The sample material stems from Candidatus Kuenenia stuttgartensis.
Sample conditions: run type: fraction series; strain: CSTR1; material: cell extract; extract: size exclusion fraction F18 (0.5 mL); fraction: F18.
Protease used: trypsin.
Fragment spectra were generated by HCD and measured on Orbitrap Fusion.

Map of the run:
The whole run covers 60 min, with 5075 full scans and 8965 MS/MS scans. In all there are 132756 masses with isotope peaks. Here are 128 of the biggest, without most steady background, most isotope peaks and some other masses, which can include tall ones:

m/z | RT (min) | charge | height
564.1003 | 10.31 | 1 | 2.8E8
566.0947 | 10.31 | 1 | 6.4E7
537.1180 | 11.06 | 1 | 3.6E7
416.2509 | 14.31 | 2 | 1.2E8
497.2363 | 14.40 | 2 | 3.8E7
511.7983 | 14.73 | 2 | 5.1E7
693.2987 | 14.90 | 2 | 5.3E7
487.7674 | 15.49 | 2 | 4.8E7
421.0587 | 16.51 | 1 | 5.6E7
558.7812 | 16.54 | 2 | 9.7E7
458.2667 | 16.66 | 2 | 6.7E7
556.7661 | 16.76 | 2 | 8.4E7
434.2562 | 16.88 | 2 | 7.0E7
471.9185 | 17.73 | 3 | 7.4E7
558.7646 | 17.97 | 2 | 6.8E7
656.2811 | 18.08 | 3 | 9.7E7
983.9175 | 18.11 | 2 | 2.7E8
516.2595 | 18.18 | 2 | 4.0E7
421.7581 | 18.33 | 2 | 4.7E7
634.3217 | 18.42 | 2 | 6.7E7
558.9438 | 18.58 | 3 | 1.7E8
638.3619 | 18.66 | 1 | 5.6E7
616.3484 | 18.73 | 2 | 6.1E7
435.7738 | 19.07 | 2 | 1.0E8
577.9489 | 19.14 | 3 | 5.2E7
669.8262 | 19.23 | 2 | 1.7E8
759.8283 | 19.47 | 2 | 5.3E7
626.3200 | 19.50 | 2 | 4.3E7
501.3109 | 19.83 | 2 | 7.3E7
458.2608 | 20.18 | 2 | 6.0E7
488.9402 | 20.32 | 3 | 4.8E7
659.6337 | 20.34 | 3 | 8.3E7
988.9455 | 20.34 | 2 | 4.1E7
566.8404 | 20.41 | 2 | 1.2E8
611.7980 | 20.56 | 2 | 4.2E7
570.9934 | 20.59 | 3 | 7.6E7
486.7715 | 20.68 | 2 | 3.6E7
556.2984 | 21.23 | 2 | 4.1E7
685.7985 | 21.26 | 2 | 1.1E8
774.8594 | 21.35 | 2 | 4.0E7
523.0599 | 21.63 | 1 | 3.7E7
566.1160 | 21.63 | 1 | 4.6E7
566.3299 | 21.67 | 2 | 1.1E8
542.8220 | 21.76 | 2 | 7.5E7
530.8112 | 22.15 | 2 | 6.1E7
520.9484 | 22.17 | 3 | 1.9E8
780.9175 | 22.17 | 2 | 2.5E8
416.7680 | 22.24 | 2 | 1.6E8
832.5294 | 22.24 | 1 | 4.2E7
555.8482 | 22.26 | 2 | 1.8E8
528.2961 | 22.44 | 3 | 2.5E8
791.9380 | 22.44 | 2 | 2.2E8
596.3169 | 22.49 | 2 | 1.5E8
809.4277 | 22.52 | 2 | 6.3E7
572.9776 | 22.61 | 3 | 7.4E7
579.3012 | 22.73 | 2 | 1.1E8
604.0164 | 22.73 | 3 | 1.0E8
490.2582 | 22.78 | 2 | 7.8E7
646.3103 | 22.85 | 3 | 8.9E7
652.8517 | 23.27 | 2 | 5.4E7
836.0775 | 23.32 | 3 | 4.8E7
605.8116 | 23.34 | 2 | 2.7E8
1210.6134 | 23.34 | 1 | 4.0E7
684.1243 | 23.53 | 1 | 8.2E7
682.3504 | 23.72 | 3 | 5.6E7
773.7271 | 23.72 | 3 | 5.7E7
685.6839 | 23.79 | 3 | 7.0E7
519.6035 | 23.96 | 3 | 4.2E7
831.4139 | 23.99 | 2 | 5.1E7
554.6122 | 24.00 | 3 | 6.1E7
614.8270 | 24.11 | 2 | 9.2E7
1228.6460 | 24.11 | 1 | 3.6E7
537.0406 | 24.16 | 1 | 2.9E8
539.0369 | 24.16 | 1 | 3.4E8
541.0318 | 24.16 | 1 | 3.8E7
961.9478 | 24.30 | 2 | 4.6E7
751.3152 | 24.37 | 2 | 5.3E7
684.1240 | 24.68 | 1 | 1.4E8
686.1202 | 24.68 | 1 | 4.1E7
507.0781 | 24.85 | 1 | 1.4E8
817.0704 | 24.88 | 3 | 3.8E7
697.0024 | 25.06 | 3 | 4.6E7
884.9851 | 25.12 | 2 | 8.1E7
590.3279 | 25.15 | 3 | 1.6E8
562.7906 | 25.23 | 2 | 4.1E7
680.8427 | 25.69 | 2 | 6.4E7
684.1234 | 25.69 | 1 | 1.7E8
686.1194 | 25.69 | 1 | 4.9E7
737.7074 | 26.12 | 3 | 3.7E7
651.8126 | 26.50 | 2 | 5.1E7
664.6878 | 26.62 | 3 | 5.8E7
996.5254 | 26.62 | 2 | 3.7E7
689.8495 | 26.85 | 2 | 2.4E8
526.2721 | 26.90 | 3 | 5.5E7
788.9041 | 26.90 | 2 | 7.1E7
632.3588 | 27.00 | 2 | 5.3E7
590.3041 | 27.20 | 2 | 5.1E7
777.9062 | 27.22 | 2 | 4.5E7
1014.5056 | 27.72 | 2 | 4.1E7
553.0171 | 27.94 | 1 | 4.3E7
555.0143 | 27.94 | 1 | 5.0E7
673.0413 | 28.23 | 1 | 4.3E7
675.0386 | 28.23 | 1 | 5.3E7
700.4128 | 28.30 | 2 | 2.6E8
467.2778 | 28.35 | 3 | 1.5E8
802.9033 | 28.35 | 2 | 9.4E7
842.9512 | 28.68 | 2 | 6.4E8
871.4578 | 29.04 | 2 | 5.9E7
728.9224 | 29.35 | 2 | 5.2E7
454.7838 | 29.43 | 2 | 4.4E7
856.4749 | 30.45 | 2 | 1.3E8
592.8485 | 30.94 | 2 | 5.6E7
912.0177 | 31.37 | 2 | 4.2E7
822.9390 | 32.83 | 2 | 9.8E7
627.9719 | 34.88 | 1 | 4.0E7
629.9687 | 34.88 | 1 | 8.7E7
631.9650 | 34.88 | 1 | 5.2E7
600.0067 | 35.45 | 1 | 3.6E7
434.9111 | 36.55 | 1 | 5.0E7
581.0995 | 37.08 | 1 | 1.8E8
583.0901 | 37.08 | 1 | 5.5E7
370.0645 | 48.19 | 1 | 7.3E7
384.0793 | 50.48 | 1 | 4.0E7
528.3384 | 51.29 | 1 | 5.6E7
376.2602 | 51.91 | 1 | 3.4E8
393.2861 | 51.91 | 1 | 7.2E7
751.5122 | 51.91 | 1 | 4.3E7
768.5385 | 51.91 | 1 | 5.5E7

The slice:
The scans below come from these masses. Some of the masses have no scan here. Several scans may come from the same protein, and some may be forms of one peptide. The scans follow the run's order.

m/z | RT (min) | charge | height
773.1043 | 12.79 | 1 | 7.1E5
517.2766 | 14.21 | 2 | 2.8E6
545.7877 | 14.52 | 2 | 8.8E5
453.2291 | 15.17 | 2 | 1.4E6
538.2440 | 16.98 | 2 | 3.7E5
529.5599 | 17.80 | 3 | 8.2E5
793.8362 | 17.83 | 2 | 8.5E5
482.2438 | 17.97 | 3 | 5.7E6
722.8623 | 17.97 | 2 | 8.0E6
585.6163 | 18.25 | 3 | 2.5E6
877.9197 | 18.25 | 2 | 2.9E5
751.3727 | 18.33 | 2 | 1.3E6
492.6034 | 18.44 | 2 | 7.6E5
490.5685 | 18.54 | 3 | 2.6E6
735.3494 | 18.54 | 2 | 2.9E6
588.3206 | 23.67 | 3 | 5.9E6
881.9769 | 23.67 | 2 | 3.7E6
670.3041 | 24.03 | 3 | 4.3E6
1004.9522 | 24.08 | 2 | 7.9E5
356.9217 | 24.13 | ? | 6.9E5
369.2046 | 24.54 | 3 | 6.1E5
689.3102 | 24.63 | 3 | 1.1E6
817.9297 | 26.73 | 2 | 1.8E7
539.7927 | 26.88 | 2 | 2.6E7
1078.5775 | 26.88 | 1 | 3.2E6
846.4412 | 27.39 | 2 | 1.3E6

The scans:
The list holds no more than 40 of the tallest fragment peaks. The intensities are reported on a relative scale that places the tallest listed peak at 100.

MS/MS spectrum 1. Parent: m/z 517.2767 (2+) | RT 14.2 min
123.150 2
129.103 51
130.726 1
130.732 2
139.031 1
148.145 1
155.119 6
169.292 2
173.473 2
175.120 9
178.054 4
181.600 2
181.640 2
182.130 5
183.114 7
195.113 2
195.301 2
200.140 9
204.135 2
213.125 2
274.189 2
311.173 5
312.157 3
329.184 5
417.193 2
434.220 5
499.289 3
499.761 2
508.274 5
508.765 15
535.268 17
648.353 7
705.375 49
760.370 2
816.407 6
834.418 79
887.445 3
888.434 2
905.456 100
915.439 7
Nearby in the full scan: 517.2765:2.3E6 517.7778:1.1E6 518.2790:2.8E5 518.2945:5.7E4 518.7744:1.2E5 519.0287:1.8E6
Interpreted peaks: 175.120: y1 | 274.189: y2 | 434.220: y3 | 535.268: y4 | 648.353: y5 | 705.375: y6 | 834.418: y7 | 905.456: y8 | 200.140: b2 | 329.184: b3 | 499.289: b5 | 760.370: b7 | 417.193: y3-NH3 | 816.407: y7-H2O | 887.445: y8-H2O | 888.434: y8-NH3 | 182.130: b2-H2O | 183.114: b2-NH3 | 311.173: b3-H2O | 312.157: b3-NH3 | 508.274: prec-H2O++ | 508.765: prec-NH3++
Rank 1: KAEGLTC[Carbamidomethyl]VR (prob. 0.99)
From: Uncharacterized protein (KsCSTR_17100, Q1Q230, Kuenenia stuttgartiensis)

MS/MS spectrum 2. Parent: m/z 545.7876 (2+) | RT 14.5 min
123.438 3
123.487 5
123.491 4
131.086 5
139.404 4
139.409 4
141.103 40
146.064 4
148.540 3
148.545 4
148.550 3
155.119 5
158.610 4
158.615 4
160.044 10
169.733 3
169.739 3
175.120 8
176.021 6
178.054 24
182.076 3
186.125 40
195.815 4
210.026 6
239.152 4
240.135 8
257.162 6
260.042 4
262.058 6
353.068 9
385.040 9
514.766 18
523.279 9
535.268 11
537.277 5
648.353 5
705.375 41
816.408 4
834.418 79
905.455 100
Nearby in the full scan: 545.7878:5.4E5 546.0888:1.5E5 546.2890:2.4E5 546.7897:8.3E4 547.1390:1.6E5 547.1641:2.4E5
Relative to scan 1, this peptide measures about 57.02 Da heavier. Shared peaks include that scan's y1, y4, y5, y6, y7 and y8. Shifted by that mass: scan 1's b2 to 257.162.
Interpreted peaks: 175.120: y1 | 535.268: y4 | 648.353: y5 | 705.375: y6 | 834.418: y7 | 905.455: y8 | 186.125: b1 | 257.162: b2 | 816.408: y7-H2O | 239.152: b2-H2O | 240.135: b2-NH3 | 537.277: prec-NH3++
Rank 1: [Carbamidomethyl]-KAEGLTC[Carbamidomethyl]VR (prob. 0.70); K[Carbamidomethyl]AEGLTC[Carbamidomethyl]VR (prob. 0.20)
From: Uncharacterized protein (KsCSTR_17100, Q1Q230, Kuenenia stuttgartiensis)

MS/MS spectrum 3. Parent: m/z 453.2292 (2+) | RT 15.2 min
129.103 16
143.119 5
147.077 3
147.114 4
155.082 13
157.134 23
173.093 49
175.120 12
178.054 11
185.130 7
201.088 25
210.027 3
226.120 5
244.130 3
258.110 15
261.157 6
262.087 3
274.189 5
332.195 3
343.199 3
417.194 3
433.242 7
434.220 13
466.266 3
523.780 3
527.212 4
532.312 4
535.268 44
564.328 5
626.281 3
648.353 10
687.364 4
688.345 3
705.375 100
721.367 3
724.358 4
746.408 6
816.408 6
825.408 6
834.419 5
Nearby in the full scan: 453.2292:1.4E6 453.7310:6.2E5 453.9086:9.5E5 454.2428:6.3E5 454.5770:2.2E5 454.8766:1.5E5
Against scan 1, the neutral mass is about 128.10 Da lighter. Shared peaks include that scan's y1, y2, y3, y4, y5, y6 and y7. Moved by the same mass: that scan's b3 to 201.088 (b2 here).
Interpreted peaks: 175.120: y1 | 274.189: y2 | 434.220: y3 | 535.268: y4 | 648.353: y5 | 705.375: y6 | 834.419: y7 | 201.088: b2 | 258.110: b3 | 417.194: y3-NH3 | 687.364: y6-H2O | 688.345: y6-NH3 | 816.408: y7-H2O | 173.093: a2 | 262.087: TC[Carbamidomethyl] internal
Rank 1: AEGLTC[Carbamidomethyl]VR (prob. 0.99)
From: Uncharacterized protein (KsCSTR_17100, Q1Q230, Kuenenia stuttgartiensis)
Probably mixed in: ALENGKDVVTANK/3 at m/z 453.58, with 147.114: y1 | 185.130: b2 | 261.157: y2 | 332.195: y3 | 433.242: y4 | 532.312: y5 | 746.408: y7

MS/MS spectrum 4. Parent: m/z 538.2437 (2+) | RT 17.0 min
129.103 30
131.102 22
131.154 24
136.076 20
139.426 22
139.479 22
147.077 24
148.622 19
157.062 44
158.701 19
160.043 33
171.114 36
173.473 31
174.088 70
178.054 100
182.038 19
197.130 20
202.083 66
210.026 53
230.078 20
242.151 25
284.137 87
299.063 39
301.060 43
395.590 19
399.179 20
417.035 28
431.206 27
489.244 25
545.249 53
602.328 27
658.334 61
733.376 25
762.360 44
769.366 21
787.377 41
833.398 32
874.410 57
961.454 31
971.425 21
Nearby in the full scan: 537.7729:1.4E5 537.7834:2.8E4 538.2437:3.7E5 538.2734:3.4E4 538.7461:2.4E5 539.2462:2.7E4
Interpreted peaks: 147.077: y1 | 284.137: y2 | 431.206: y3 | 545.249: y4 | 658.334: y5 | 787.377: y6 | 874.410: y7 | 202.083: b2 | 769.366: y6-H2O | 174.088: a2 | 399.179: NFH internal
Rank 1: NSSEINFHQ (prob. 0.99)
From: Uncharacterized protein (KsCSTR_17100, Q1Q230, Kuenenia stuttgartiensis)

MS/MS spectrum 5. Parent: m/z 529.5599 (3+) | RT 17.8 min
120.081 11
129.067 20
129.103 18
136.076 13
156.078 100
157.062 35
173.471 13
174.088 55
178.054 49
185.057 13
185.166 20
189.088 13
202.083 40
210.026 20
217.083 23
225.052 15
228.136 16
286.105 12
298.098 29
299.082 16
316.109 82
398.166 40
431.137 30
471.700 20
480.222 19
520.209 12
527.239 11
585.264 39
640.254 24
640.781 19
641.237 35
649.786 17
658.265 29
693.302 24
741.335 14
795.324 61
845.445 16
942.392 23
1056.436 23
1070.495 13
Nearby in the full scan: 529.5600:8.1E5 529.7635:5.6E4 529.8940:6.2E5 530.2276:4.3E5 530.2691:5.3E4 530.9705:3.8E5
Against scan 4, this peptide measures about 511.19 Da heavier. The peaks in common include scan 4's b2. Moved by the same mass: scan 4's y1 to 658.265 (y5 here), y2 to 795.324 (y6 here), y3 to 942.392 (y7 here), y4 to 1056.436 (y8 here).
Interpreted peaks: 156.078: y1 | 316.109: y2 | 431.137: y3 | 658.265: y5 | 795.324: y6 | 398.166: y6++ | 942.392: y7 | 471.700: y7++ | 1056.436: y8 | 585.264: y9++ | 649.786: y10++ | 693.302: y11++ | 202.083: b2 | 298.098: y2-H2O | 640.254: y5-H2O | 641.237: y5-NH3 | 520.209: y8-NH3++ | 640.781: y10-H2O++ | 185.057: b2-NH3 | 174.088: a2 | 189.088: SE-CO internal | 217.083: SE internal | 228.136: IN internal | 480.222: HQVD internal | 527.239: NFHQ internal | 120.081: F immonium
Rank 1: NSSEINFHQVDC[Carbamidomethyl]H (prob. 0.99)
From: Uncharacterized protein (KsCSTR_17100, Q1Q230, Kuenenia stuttgartiensis)

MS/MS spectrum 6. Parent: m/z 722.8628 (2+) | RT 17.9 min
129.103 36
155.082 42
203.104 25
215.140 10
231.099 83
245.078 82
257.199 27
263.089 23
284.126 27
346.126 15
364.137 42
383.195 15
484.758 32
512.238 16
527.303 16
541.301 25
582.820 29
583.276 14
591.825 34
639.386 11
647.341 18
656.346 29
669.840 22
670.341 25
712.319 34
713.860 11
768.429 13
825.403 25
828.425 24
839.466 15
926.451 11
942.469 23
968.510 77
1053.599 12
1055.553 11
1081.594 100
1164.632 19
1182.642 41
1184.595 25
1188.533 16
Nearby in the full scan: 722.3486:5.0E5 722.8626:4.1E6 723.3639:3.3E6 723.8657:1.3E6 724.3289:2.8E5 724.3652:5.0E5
Interpreted peaks: 263.089: y2 | 364.137: y3 | 1188.533: y11 | 257.199: b2 | 639.386: b6 | 768.429: b7 | 839.466: b8 | 968.510: b9 | 484.758: b9++ | 1081.594: b10 | 541.301: b10++ | 1182.642: b11 | 591.825: b11++ | 656.346: b12++ | 245.078: y2-H2O | 346.126: y3-H2O | 1164.632: b11-H2O | 582.820: b11-H2O++ | 647.341: b12-H2O++ | 1053.599: a10 | 713.860: prec-H2O++ | 155.082: PG internal | 203.104: TE-CO internal | 215.140: IT internal | 231.099: TE internal | 284.126: PGE internal | 383.195: PGEV internal | 512.238: PGEVE internal | 583.276: PGEVEA internal
Rank 1: KKPGEVEAEITED (prob. 0.99)
From: Uncharacterized protein (KsCSTR_17100, Q1Q230, Kuenenia stuttgartiensis)

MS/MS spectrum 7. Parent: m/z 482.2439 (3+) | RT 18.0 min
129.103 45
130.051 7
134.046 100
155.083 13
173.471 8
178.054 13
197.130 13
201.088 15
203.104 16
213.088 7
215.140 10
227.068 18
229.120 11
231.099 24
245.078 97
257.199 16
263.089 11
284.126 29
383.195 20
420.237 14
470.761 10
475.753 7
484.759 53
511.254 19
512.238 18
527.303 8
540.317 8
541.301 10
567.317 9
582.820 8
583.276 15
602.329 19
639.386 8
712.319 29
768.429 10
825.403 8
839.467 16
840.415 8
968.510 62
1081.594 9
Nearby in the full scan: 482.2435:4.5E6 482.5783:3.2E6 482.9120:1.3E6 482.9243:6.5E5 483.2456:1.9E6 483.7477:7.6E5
The same neutral mass as scan 6, at another charge and at about the same time. Recurring here: that scan's b6, b7, b8, b9, b9++, b10, b10++ and y2.
Interpreted peaks: 134.046: y1 | 263.089: y2 | 257.199: b2 | 129.103: b2++ | 540.317: b5 | 639.386: b6 | 768.429: b7 | 839.467: b8 | 420.237: b8++ | 968.510: b9 | 484.759: b9++ | 1081.594: b10 | 541.301: b10++ | 245.078: y2-H2O | 475.753: b9-H2O++ | 582.820: b11-H2O++ | 155.083: PG internal | 197.130: IT-H2O internal | 201.088: EA internal | 203.104: TE-CO internal | 213.088: TE-H2O internal | 215.140: IT internal | 229.120: EV internal | 231.099: TE internal | 284.126: PGE internal | 383.195: PGEV internal | 512.238: PGEVE internal | 583.276: PGEVEA internal
Rank 1: KKPGEVEAEITED (prob. 0.99)
From: Uncharacterized protein (KsCSTR_17100, Q1Q230, Kuenenia stuttgartiensis)

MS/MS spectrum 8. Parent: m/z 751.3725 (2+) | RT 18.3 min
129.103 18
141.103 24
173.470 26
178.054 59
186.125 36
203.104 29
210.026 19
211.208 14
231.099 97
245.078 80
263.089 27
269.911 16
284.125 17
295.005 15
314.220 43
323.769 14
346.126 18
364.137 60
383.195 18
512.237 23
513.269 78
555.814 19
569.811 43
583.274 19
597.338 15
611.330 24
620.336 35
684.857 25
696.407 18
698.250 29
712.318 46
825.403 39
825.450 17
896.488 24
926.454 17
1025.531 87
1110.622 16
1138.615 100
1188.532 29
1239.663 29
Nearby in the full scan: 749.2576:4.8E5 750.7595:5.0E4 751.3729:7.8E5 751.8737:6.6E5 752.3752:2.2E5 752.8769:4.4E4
Against scan 6, this peptide measures about 57.02 Da heavier. Shared peaks include that scan's y2, y3 and y11. Shifted by that mass: that scan's b2 to 314.220, b6 to 696.407, b7 to 825.450, b8 to 896.488, b9 to 1025.531.
Interpreted peaks: 263.089: y2 | 364.137: y3 | 1188.532: y11 | 186.125: b1 | 314.220: b2 | 597.338: b5 | 696.407: b6 | 825.450: b7 | 896.488: b8 | 1025.531: b9 | 513.269: b9++ | 1138.615: b10 | 569.811: b10++ | 1239.663: b11 | 620.336: b11++ | 684.857: b12++ | 245.078: y2-H2O | 346.126: y3-H2O | 611.330: b11-H2O++ | 1110.622: a10 | 203.104: TE-CO internal | 231.099: TE internal | 284.125: PGE internal | 383.195: PGEV internal | 512.237: PGEVE internal | 583.274: PGEVEA internal
Rank 1: [Carbamidomethyl]-KKPGEVEAEITED (prob. 0.80); K[Carbamidomethyl]KPGEVEAEITED (prob. 0.10)
From: Uncharacterized protein (KsCSTR_17100, Q1Q230, Kuenenia stuttgartiensis)

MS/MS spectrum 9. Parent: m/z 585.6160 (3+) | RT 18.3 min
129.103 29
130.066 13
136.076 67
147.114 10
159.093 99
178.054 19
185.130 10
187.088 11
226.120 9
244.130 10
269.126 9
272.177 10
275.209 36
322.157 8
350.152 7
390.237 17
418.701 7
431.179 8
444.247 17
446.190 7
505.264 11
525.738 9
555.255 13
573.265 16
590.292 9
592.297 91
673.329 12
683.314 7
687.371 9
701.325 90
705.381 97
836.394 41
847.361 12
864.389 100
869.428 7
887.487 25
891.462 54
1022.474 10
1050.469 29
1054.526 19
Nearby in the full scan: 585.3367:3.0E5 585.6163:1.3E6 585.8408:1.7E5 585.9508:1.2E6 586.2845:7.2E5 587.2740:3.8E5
Interpreted peaks: 147.114: y1 | 275.209: y2 | 390.237: y3 | 505.264: y4 | 592.297: y5 | 705.381: y6 | 891.462: y7 | 1054.526: y8 | 573.265: b5 | 701.325: b6 | 864.389: b7 | 1050.469: b8 | 525.738: b8++ | 683.314: b11++ | 129.103: y1-H2O | 244.130: y4-H2O++ | 687.371: y6-H2O | 269.126: b2-NH3 | 555.255: b5-H2O | 847.361: b7-NH3 | 673.329: a6 | 836.394: a7 | 1022.474: a8 | 322.157: YW-CO internal | 350.152: YW internal | 431.179: LSDD internal | 446.190: SDDK internal | 136.076: Y immonium | 159.093: W immonium
Rank 1: EREGTQYWLSDDKK (prob. 0.99)
From: Uncharacterized protein (KsCSTR_17100, Q1Q230, Kuenenia stuttgartiensis)

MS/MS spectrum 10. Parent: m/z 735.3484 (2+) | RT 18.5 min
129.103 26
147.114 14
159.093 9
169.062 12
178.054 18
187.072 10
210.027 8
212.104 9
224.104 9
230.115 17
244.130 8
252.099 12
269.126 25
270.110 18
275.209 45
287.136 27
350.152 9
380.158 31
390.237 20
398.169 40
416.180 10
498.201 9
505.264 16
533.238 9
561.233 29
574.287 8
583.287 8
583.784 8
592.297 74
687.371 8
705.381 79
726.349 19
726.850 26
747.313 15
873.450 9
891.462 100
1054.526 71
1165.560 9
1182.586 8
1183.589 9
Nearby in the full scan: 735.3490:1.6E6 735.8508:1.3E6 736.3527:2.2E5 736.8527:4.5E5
Compared with scan 9, this peptide measures about 285.14 Da lighter. Shared peaks include that scan's y1, y2, y3, y4, y5, y6, y7 and y8. Shifted by that mass: that scan's b6 to 416.180 (b4 here).
Interpreted peaks: 147.114: y1 | 275.209: y2 | 390.237: y3 | 505.264: y4 | 592.297: y5 | 705.381: y6 | 891.462: y7 | 1054.526: y8 | 1182.586: y9 | 187.072: b2 | 416.180: b4 | 129.103: y1-H2O | 574.287: y5-H2O | 687.371: y6-H2O | 873.450: y7-H2O | 1165.560: y9-NH3 | 583.287: y9-NH3++ | 169.062: b2-H2O | 270.110: b3-H2O | 398.169: b4-H2O | 561.233: b5-H2O | 747.313: b6-H2O | 726.349: prec-H2O++ | 212.104: TQ-H2O internal | 230.115: TQ internal | 244.130: DK internal | 269.126: GTQ-H2O internal | 287.136: GTQ internal | 350.152: YW internal | 159.093: W immonium | 583.784: y9-NH3++ 13C | 726.850: prec-H2O++ 13C | 1183.589: y9 13C
Rank 1: EGTQYWLSDDKK (prob. 0.99)
From: Uncharacterized protein (KsCSTR_17100, Q1Q230, Kuenenia stuttgartiensis)

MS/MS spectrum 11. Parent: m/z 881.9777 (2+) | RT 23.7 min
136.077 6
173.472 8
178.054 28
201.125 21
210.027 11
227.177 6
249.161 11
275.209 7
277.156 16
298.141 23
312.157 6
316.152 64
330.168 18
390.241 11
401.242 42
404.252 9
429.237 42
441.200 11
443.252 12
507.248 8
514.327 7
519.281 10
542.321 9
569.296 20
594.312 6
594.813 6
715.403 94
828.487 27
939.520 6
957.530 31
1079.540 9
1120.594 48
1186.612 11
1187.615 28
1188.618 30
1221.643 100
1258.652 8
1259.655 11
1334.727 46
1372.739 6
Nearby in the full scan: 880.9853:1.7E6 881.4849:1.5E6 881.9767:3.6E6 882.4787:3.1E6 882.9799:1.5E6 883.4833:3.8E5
Interpreted peaks: 275.209: y2 | 404.252: y3 | 519.281: y4 | 715.403: y6 | 828.487: y7 | 957.530: y8 | 1120.594: y9 | 1221.643: y10 | 1334.727: y11 | 201.125: b2 | 316.152: b3 | 429.237: b4 | 542.321: b5 | 939.520: y8-H2O | 298.141: b3-H2O | 401.242: a4 | 514.327: a5 | 227.177: II internal | 312.157: PVD internal | 330.168: TDI internal | 441.200: PVDE internal | 443.252: TDII internal | 507.248: ITYE internal | 569.296: PVDEK internal | 136.077: Y immonium
Rank 1: VTDIITYEIPVDEKK (prob. 0.99)
From: Uncharacterized protein (KsCSTR_17100, Q1Q230, Kuenenia stuttgartiensis)

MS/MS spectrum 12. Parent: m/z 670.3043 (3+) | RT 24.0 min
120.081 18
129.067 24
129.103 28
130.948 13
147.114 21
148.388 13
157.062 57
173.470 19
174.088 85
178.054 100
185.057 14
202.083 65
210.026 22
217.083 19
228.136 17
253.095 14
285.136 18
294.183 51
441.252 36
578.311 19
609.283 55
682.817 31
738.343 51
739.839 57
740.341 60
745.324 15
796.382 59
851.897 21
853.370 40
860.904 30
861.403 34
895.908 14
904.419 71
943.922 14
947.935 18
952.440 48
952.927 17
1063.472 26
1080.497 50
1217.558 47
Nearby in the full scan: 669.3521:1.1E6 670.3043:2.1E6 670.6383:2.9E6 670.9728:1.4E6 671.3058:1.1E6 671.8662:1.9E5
Against scan 5, the neutral mass is about 422.23 Da heavier. Recurring here: scan 5's b2. Shifted by that mass: that scan's y1 to 578.311 (y4 here), y2 to 738.343 (y5 here), y3 to 853.370 (y6 here), y5 to 1080.497 (y8 here), y6 to 1217.558 (y9 here).
Interpreted peaks: 147.114: y1 | 294.183: y2 | 441.252: y3 | 578.311: y4 | 738.343: y5 | 853.370: y6 | 952.440: y7 | 1080.497: y8 | 1217.558: y9 | 609.283: y9++ | 682.817: y10++ | 739.839: y11++ | 796.382: y12++ | 860.904: y13++ | 904.419: y14++ | 947.935: y15++ | 202.083: b2 | 129.103: y1-H2O | 1063.472: y8-NH3 | 851.897: y13-H2O++ | 895.908: y14-NH3++ | 185.057: b2-NH3 | 174.088: a2 | 217.083: SE internal | 228.136: IN internal | 285.136: FH internal | 120.081: F immonium | 740.341: y11++ 13C | 861.403: y13++ 13C
Rank 1: NSSEINFHQVDC[Carbamidomethyl]HFFK (prob. 0.99)
From: Uncharacterized protein (KsCSTR_17100, Q1Q230, Kuenenia stuttgartiensis)

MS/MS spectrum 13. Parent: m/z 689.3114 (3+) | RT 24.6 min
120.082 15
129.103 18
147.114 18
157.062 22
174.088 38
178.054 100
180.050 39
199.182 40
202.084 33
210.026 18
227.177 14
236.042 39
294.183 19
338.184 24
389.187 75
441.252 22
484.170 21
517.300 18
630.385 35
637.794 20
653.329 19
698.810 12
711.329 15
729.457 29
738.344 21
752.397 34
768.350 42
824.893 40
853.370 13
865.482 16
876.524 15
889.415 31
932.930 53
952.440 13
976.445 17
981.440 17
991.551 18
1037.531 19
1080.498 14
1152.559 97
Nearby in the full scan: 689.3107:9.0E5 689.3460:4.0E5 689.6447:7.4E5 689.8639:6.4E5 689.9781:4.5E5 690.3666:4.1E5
Against scan 12, the neutral mass is about 57.02 Da heavier. Recurring here: that scan's b2, y1, y2, y3, y5, y6, y7 and y8. Shifted by that mass, divided by the ion's charge: scan 12's y9++ to 637.794, y10++ to 711.329, y11++ to 768.350, y12++ to 824.893, y13++ to 889.415.
Interpreted peaks: 147.114: y1 | 294.183: y2 | 441.252: y3 | 738.344: y5 | 853.370: y6 | 952.440: y7 | 1080.498: y8 | 637.794: y9++ | 711.329: y10++ | 768.350: y11++ | 824.893: y12++ | 889.415: y13++ | 932.930: y14++ | 976.445: y15++ | 202.084: b2 | 129.103: y1-H2O | 174.088: a2 | 120.082: F immonium
Rank 1: NSSEINFH[Carbamidomethyl]QVDC[Carbamidomethyl]HFFK (prob. 0.90)
From: Uncharacterized protein (KsCSTR_17100, Q1Q230, Kuenenia stuttgartiensis)

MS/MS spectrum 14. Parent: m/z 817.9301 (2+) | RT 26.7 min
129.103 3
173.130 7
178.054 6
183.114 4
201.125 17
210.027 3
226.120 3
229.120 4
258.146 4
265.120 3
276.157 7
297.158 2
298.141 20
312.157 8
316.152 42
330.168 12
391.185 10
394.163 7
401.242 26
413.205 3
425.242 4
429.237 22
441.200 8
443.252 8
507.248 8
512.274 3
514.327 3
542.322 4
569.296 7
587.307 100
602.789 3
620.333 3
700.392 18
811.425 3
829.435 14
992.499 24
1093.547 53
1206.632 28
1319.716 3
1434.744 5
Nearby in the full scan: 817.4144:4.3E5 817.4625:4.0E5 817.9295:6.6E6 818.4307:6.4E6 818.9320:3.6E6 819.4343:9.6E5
Against scan 11, this peptide measures about 128.10 Da lighter. The peaks in common include scan 11's b2, b3, b4 and b5. Shifted by that mass: scan 11's y3 to 276.157 (y2 here), y4 to 391.185 (y3 here), y6 to 587.307 (y5 here), y7 to 700.392 (y6 here), y8 to 829.435 (y7 here).
Interpreted peaks: 276.157: y2 | 391.185: y3 | 587.307: y5 | 700.392: y6 | 829.435: y7 | 992.499: y8 | 1093.547: y9 | 1206.632: y10 | 1319.716: y11 | 1434.744: y12 | 201.125: b2 | 316.152: b3 | 429.237: b4 | 542.322: b5 | 129.103: y1-H2O | 258.146: y2-H2O | 569.296: y5-H2O | 811.425: y7-H2O | 183.114: b2-H2O | 298.141: b3-H2O | 173.130: a2 | 401.242: a4 | 514.327: a5 | 229.120: DI internal | 265.120: TY internal | 312.157: PVD internal | 330.168: TDI internal | 394.163: TYE internal | 425.242: IPVD internal | 441.200: PVDE internal | 443.252: TDII internal | 507.248: ITYE internal
Rank 1: VTDIITYEIPVDEK (prob. 0.99)
From: Uncharacterized protein (KsCSTR_17100, Q1Q230, Kuenenia stuttgartiensis)

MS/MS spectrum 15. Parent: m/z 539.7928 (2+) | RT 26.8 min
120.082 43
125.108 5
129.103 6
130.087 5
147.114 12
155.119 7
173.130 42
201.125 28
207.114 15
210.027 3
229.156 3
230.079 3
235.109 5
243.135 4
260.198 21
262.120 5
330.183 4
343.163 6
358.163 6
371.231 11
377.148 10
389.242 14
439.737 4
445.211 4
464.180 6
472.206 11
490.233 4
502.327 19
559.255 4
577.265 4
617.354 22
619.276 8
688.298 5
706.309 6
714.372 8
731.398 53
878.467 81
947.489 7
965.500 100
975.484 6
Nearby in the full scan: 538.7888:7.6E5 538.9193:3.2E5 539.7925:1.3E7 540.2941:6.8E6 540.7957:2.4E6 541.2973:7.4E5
Interpreted peaks: 147.114: y1 | 260.198: y2 | 389.242: y3 | 502.327: y4 | 617.354: y5 | 731.398: y6 | 878.467: y7 | 439.737: y7++ | 965.500: y8 | 201.125: b2 | 577.265: b5 | 129.103: y1-H2O | 130.087: y1-NH3 | 371.231: y3-H2O | 714.372: y6-NH3 | 947.489: y8-H2O | 330.183: b3-H2O | 445.211: b4-NH3 | 559.255: b5-H2O | 173.130: a2 | 207.114: SF-CO internal | 230.079: ND internal | 235.109: SF internal | 243.135: LE internal | 262.120: FN internal | 343.163: NDL internal | 358.163: DLE internal | 377.148: FND internal | 464.180: SFND internal | 472.206: NDLE internal | 490.233: FNDL internal | 120.082: F immonium
Rank 1: LSFNDLELK (prob. 0.99)
From: Uncharacterized protein (KsCSTR_17100, Q1Q230, Kuenenia stuttgartiensis)

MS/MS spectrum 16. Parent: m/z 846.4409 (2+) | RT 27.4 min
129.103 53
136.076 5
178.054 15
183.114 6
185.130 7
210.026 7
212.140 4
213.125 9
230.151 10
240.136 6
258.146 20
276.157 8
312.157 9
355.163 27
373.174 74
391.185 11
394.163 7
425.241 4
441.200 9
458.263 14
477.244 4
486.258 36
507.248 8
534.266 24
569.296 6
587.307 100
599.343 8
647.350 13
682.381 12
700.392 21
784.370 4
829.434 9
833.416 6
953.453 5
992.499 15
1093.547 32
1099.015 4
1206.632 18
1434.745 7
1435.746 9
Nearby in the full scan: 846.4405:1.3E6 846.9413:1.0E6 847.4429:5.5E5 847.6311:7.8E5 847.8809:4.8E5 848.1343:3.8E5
Relative to scan 14, this peptide measures about 57.02 Da heavier. The peaks in common include that scan's y2, y3, y5, y7, y9, y10 and y12. Shifted by that mass: that scan's b2 to 258.146, b3 to 373.174, b4 to 486.258, b5 to 599.343.
Interpreted peaks: 276.157: y2 | 391.185: y3 | 587.307: y5 | 829.434: y7 | 1093.547: y9 | 1206.632: y10 | 1434.745: y12 | 258.146: b2 | 373.174: b3 | 486.258: b4 | 599.343: b5 | 700.392: b6 | 992.499: b8 | 569.296: y5-H2O | 240.136: b2-H2O | 355.163: b3-H2O | 682.381: b6-H2O | 129.103: a1 | 230.151: a2 | 458.263: a4 | 312.157: PVD internal | 394.163: TYE internal | 425.241: IPVD internal | 441.200: PVDE internal | 507.248: ITYE internal | 136.076: Y immonium | 1435.746: y12 13C
Rank 1: [Carbamidomethyl]-VTDIITYEIPVDEK (prob. 0.75)
From: Uncharacterized protein (KsCSTR_17100, Q1Q230, Kuenenia stuttgartiensis), if the peptide is right

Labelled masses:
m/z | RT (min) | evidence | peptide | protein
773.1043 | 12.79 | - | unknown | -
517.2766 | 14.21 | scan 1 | KAEGLTC[Carbamidomethyl]VR | Uncharacterized protein (Q1Q230)
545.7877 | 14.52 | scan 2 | [Carbamidomethyl]-KAEGLTC[Carbamidomethyl]VR (site uncertain) | Uncharacterized protein (Q1Q230)
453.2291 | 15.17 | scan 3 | AEGLTC[Carbamidomethyl]VR | Uncharacterized protein (Q1Q230)
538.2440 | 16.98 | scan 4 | NSSEINFHQ | Uncharacterized protein (Q1Q230)
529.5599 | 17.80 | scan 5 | NSSEINFHQVDC[Carbamidomethyl]H | Uncharacterized protein (Q1Q230)
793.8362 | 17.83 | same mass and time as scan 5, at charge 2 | NSSEINFHQVDC[Carbamidomethyl]H | Uncharacterized protein (Q1Q230)
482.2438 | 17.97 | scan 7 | KKPGEVEAEITED | Uncharacterized protein (Q1Q230)
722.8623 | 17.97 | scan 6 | KKPGEVEAEITED | Uncharacterized protein (Q1Q230)
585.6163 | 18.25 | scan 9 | EREGTQYWLSDDKK | Uncharacterized protein (Q1Q230)
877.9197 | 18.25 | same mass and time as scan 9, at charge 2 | EREGTQYWLSDDKK | Uncharacterized protein (Q1Q230)
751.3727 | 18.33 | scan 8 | [Carbamidomethyl]-KKPGEVEAEITED (site uncertain) | Uncharacterized protein (Q1Q230)
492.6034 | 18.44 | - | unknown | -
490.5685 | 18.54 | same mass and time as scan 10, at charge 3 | EGTQYWLSDDKK | Uncharacterized protein (Q1Q230)
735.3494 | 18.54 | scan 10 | EGTQYWLSDDKK | Uncharacterized protein (Q1Q230)
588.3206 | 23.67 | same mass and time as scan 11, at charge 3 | VTDIITYEIPVDEKK | Uncharacterized protein (Q1Q230)
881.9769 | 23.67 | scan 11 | VTDIITYEIPVDEKK | Uncharacterized protein (Q1Q230)
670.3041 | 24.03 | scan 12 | NSSEINFHQVDC[Carbamidomethyl]HFFK | Uncharacterized protein (Q1Q230)
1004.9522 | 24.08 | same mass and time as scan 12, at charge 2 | NSSEINFHQVDC[Carbamidomethyl]HFFK | Uncharacterized protein (Q1Q230)
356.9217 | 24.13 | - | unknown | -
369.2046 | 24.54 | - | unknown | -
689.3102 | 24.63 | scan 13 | NSSEINFH[Carbamidomethyl]QVDC[Carbamidomethyl]HFFK | Uncharacterized protein (Q1Q230)
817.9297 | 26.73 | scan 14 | VTDIITYEIPVDEK | Uncharacterized protein (Q1Q230)
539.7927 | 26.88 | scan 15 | LSFNDLELK | Uncharacterized protein (Q1Q230)
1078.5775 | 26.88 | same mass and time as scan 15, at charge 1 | LSFNDLELK | Uncharacterized protein (Q1Q230)
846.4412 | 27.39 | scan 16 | [Carbamidomethyl]-VTDIITYEIPVDEK (uncertain) | Uncharacterized protein (Q1Q230), if the peptide is right

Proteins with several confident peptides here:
- Scans 1, 2, 3, 4, 5, 6, 7, 8, 9, 10, 11, 12, 13, 14 and 15: 11 peptides of Uncharacterized protein (KsCSTR_17100, Q1Q230, Kuenenia stuttgartiensis). These scans cover residues 83-97, 103-111, 115-130, 139-161 and 174-186 of its 186 residues. Scan 16 may belong here too.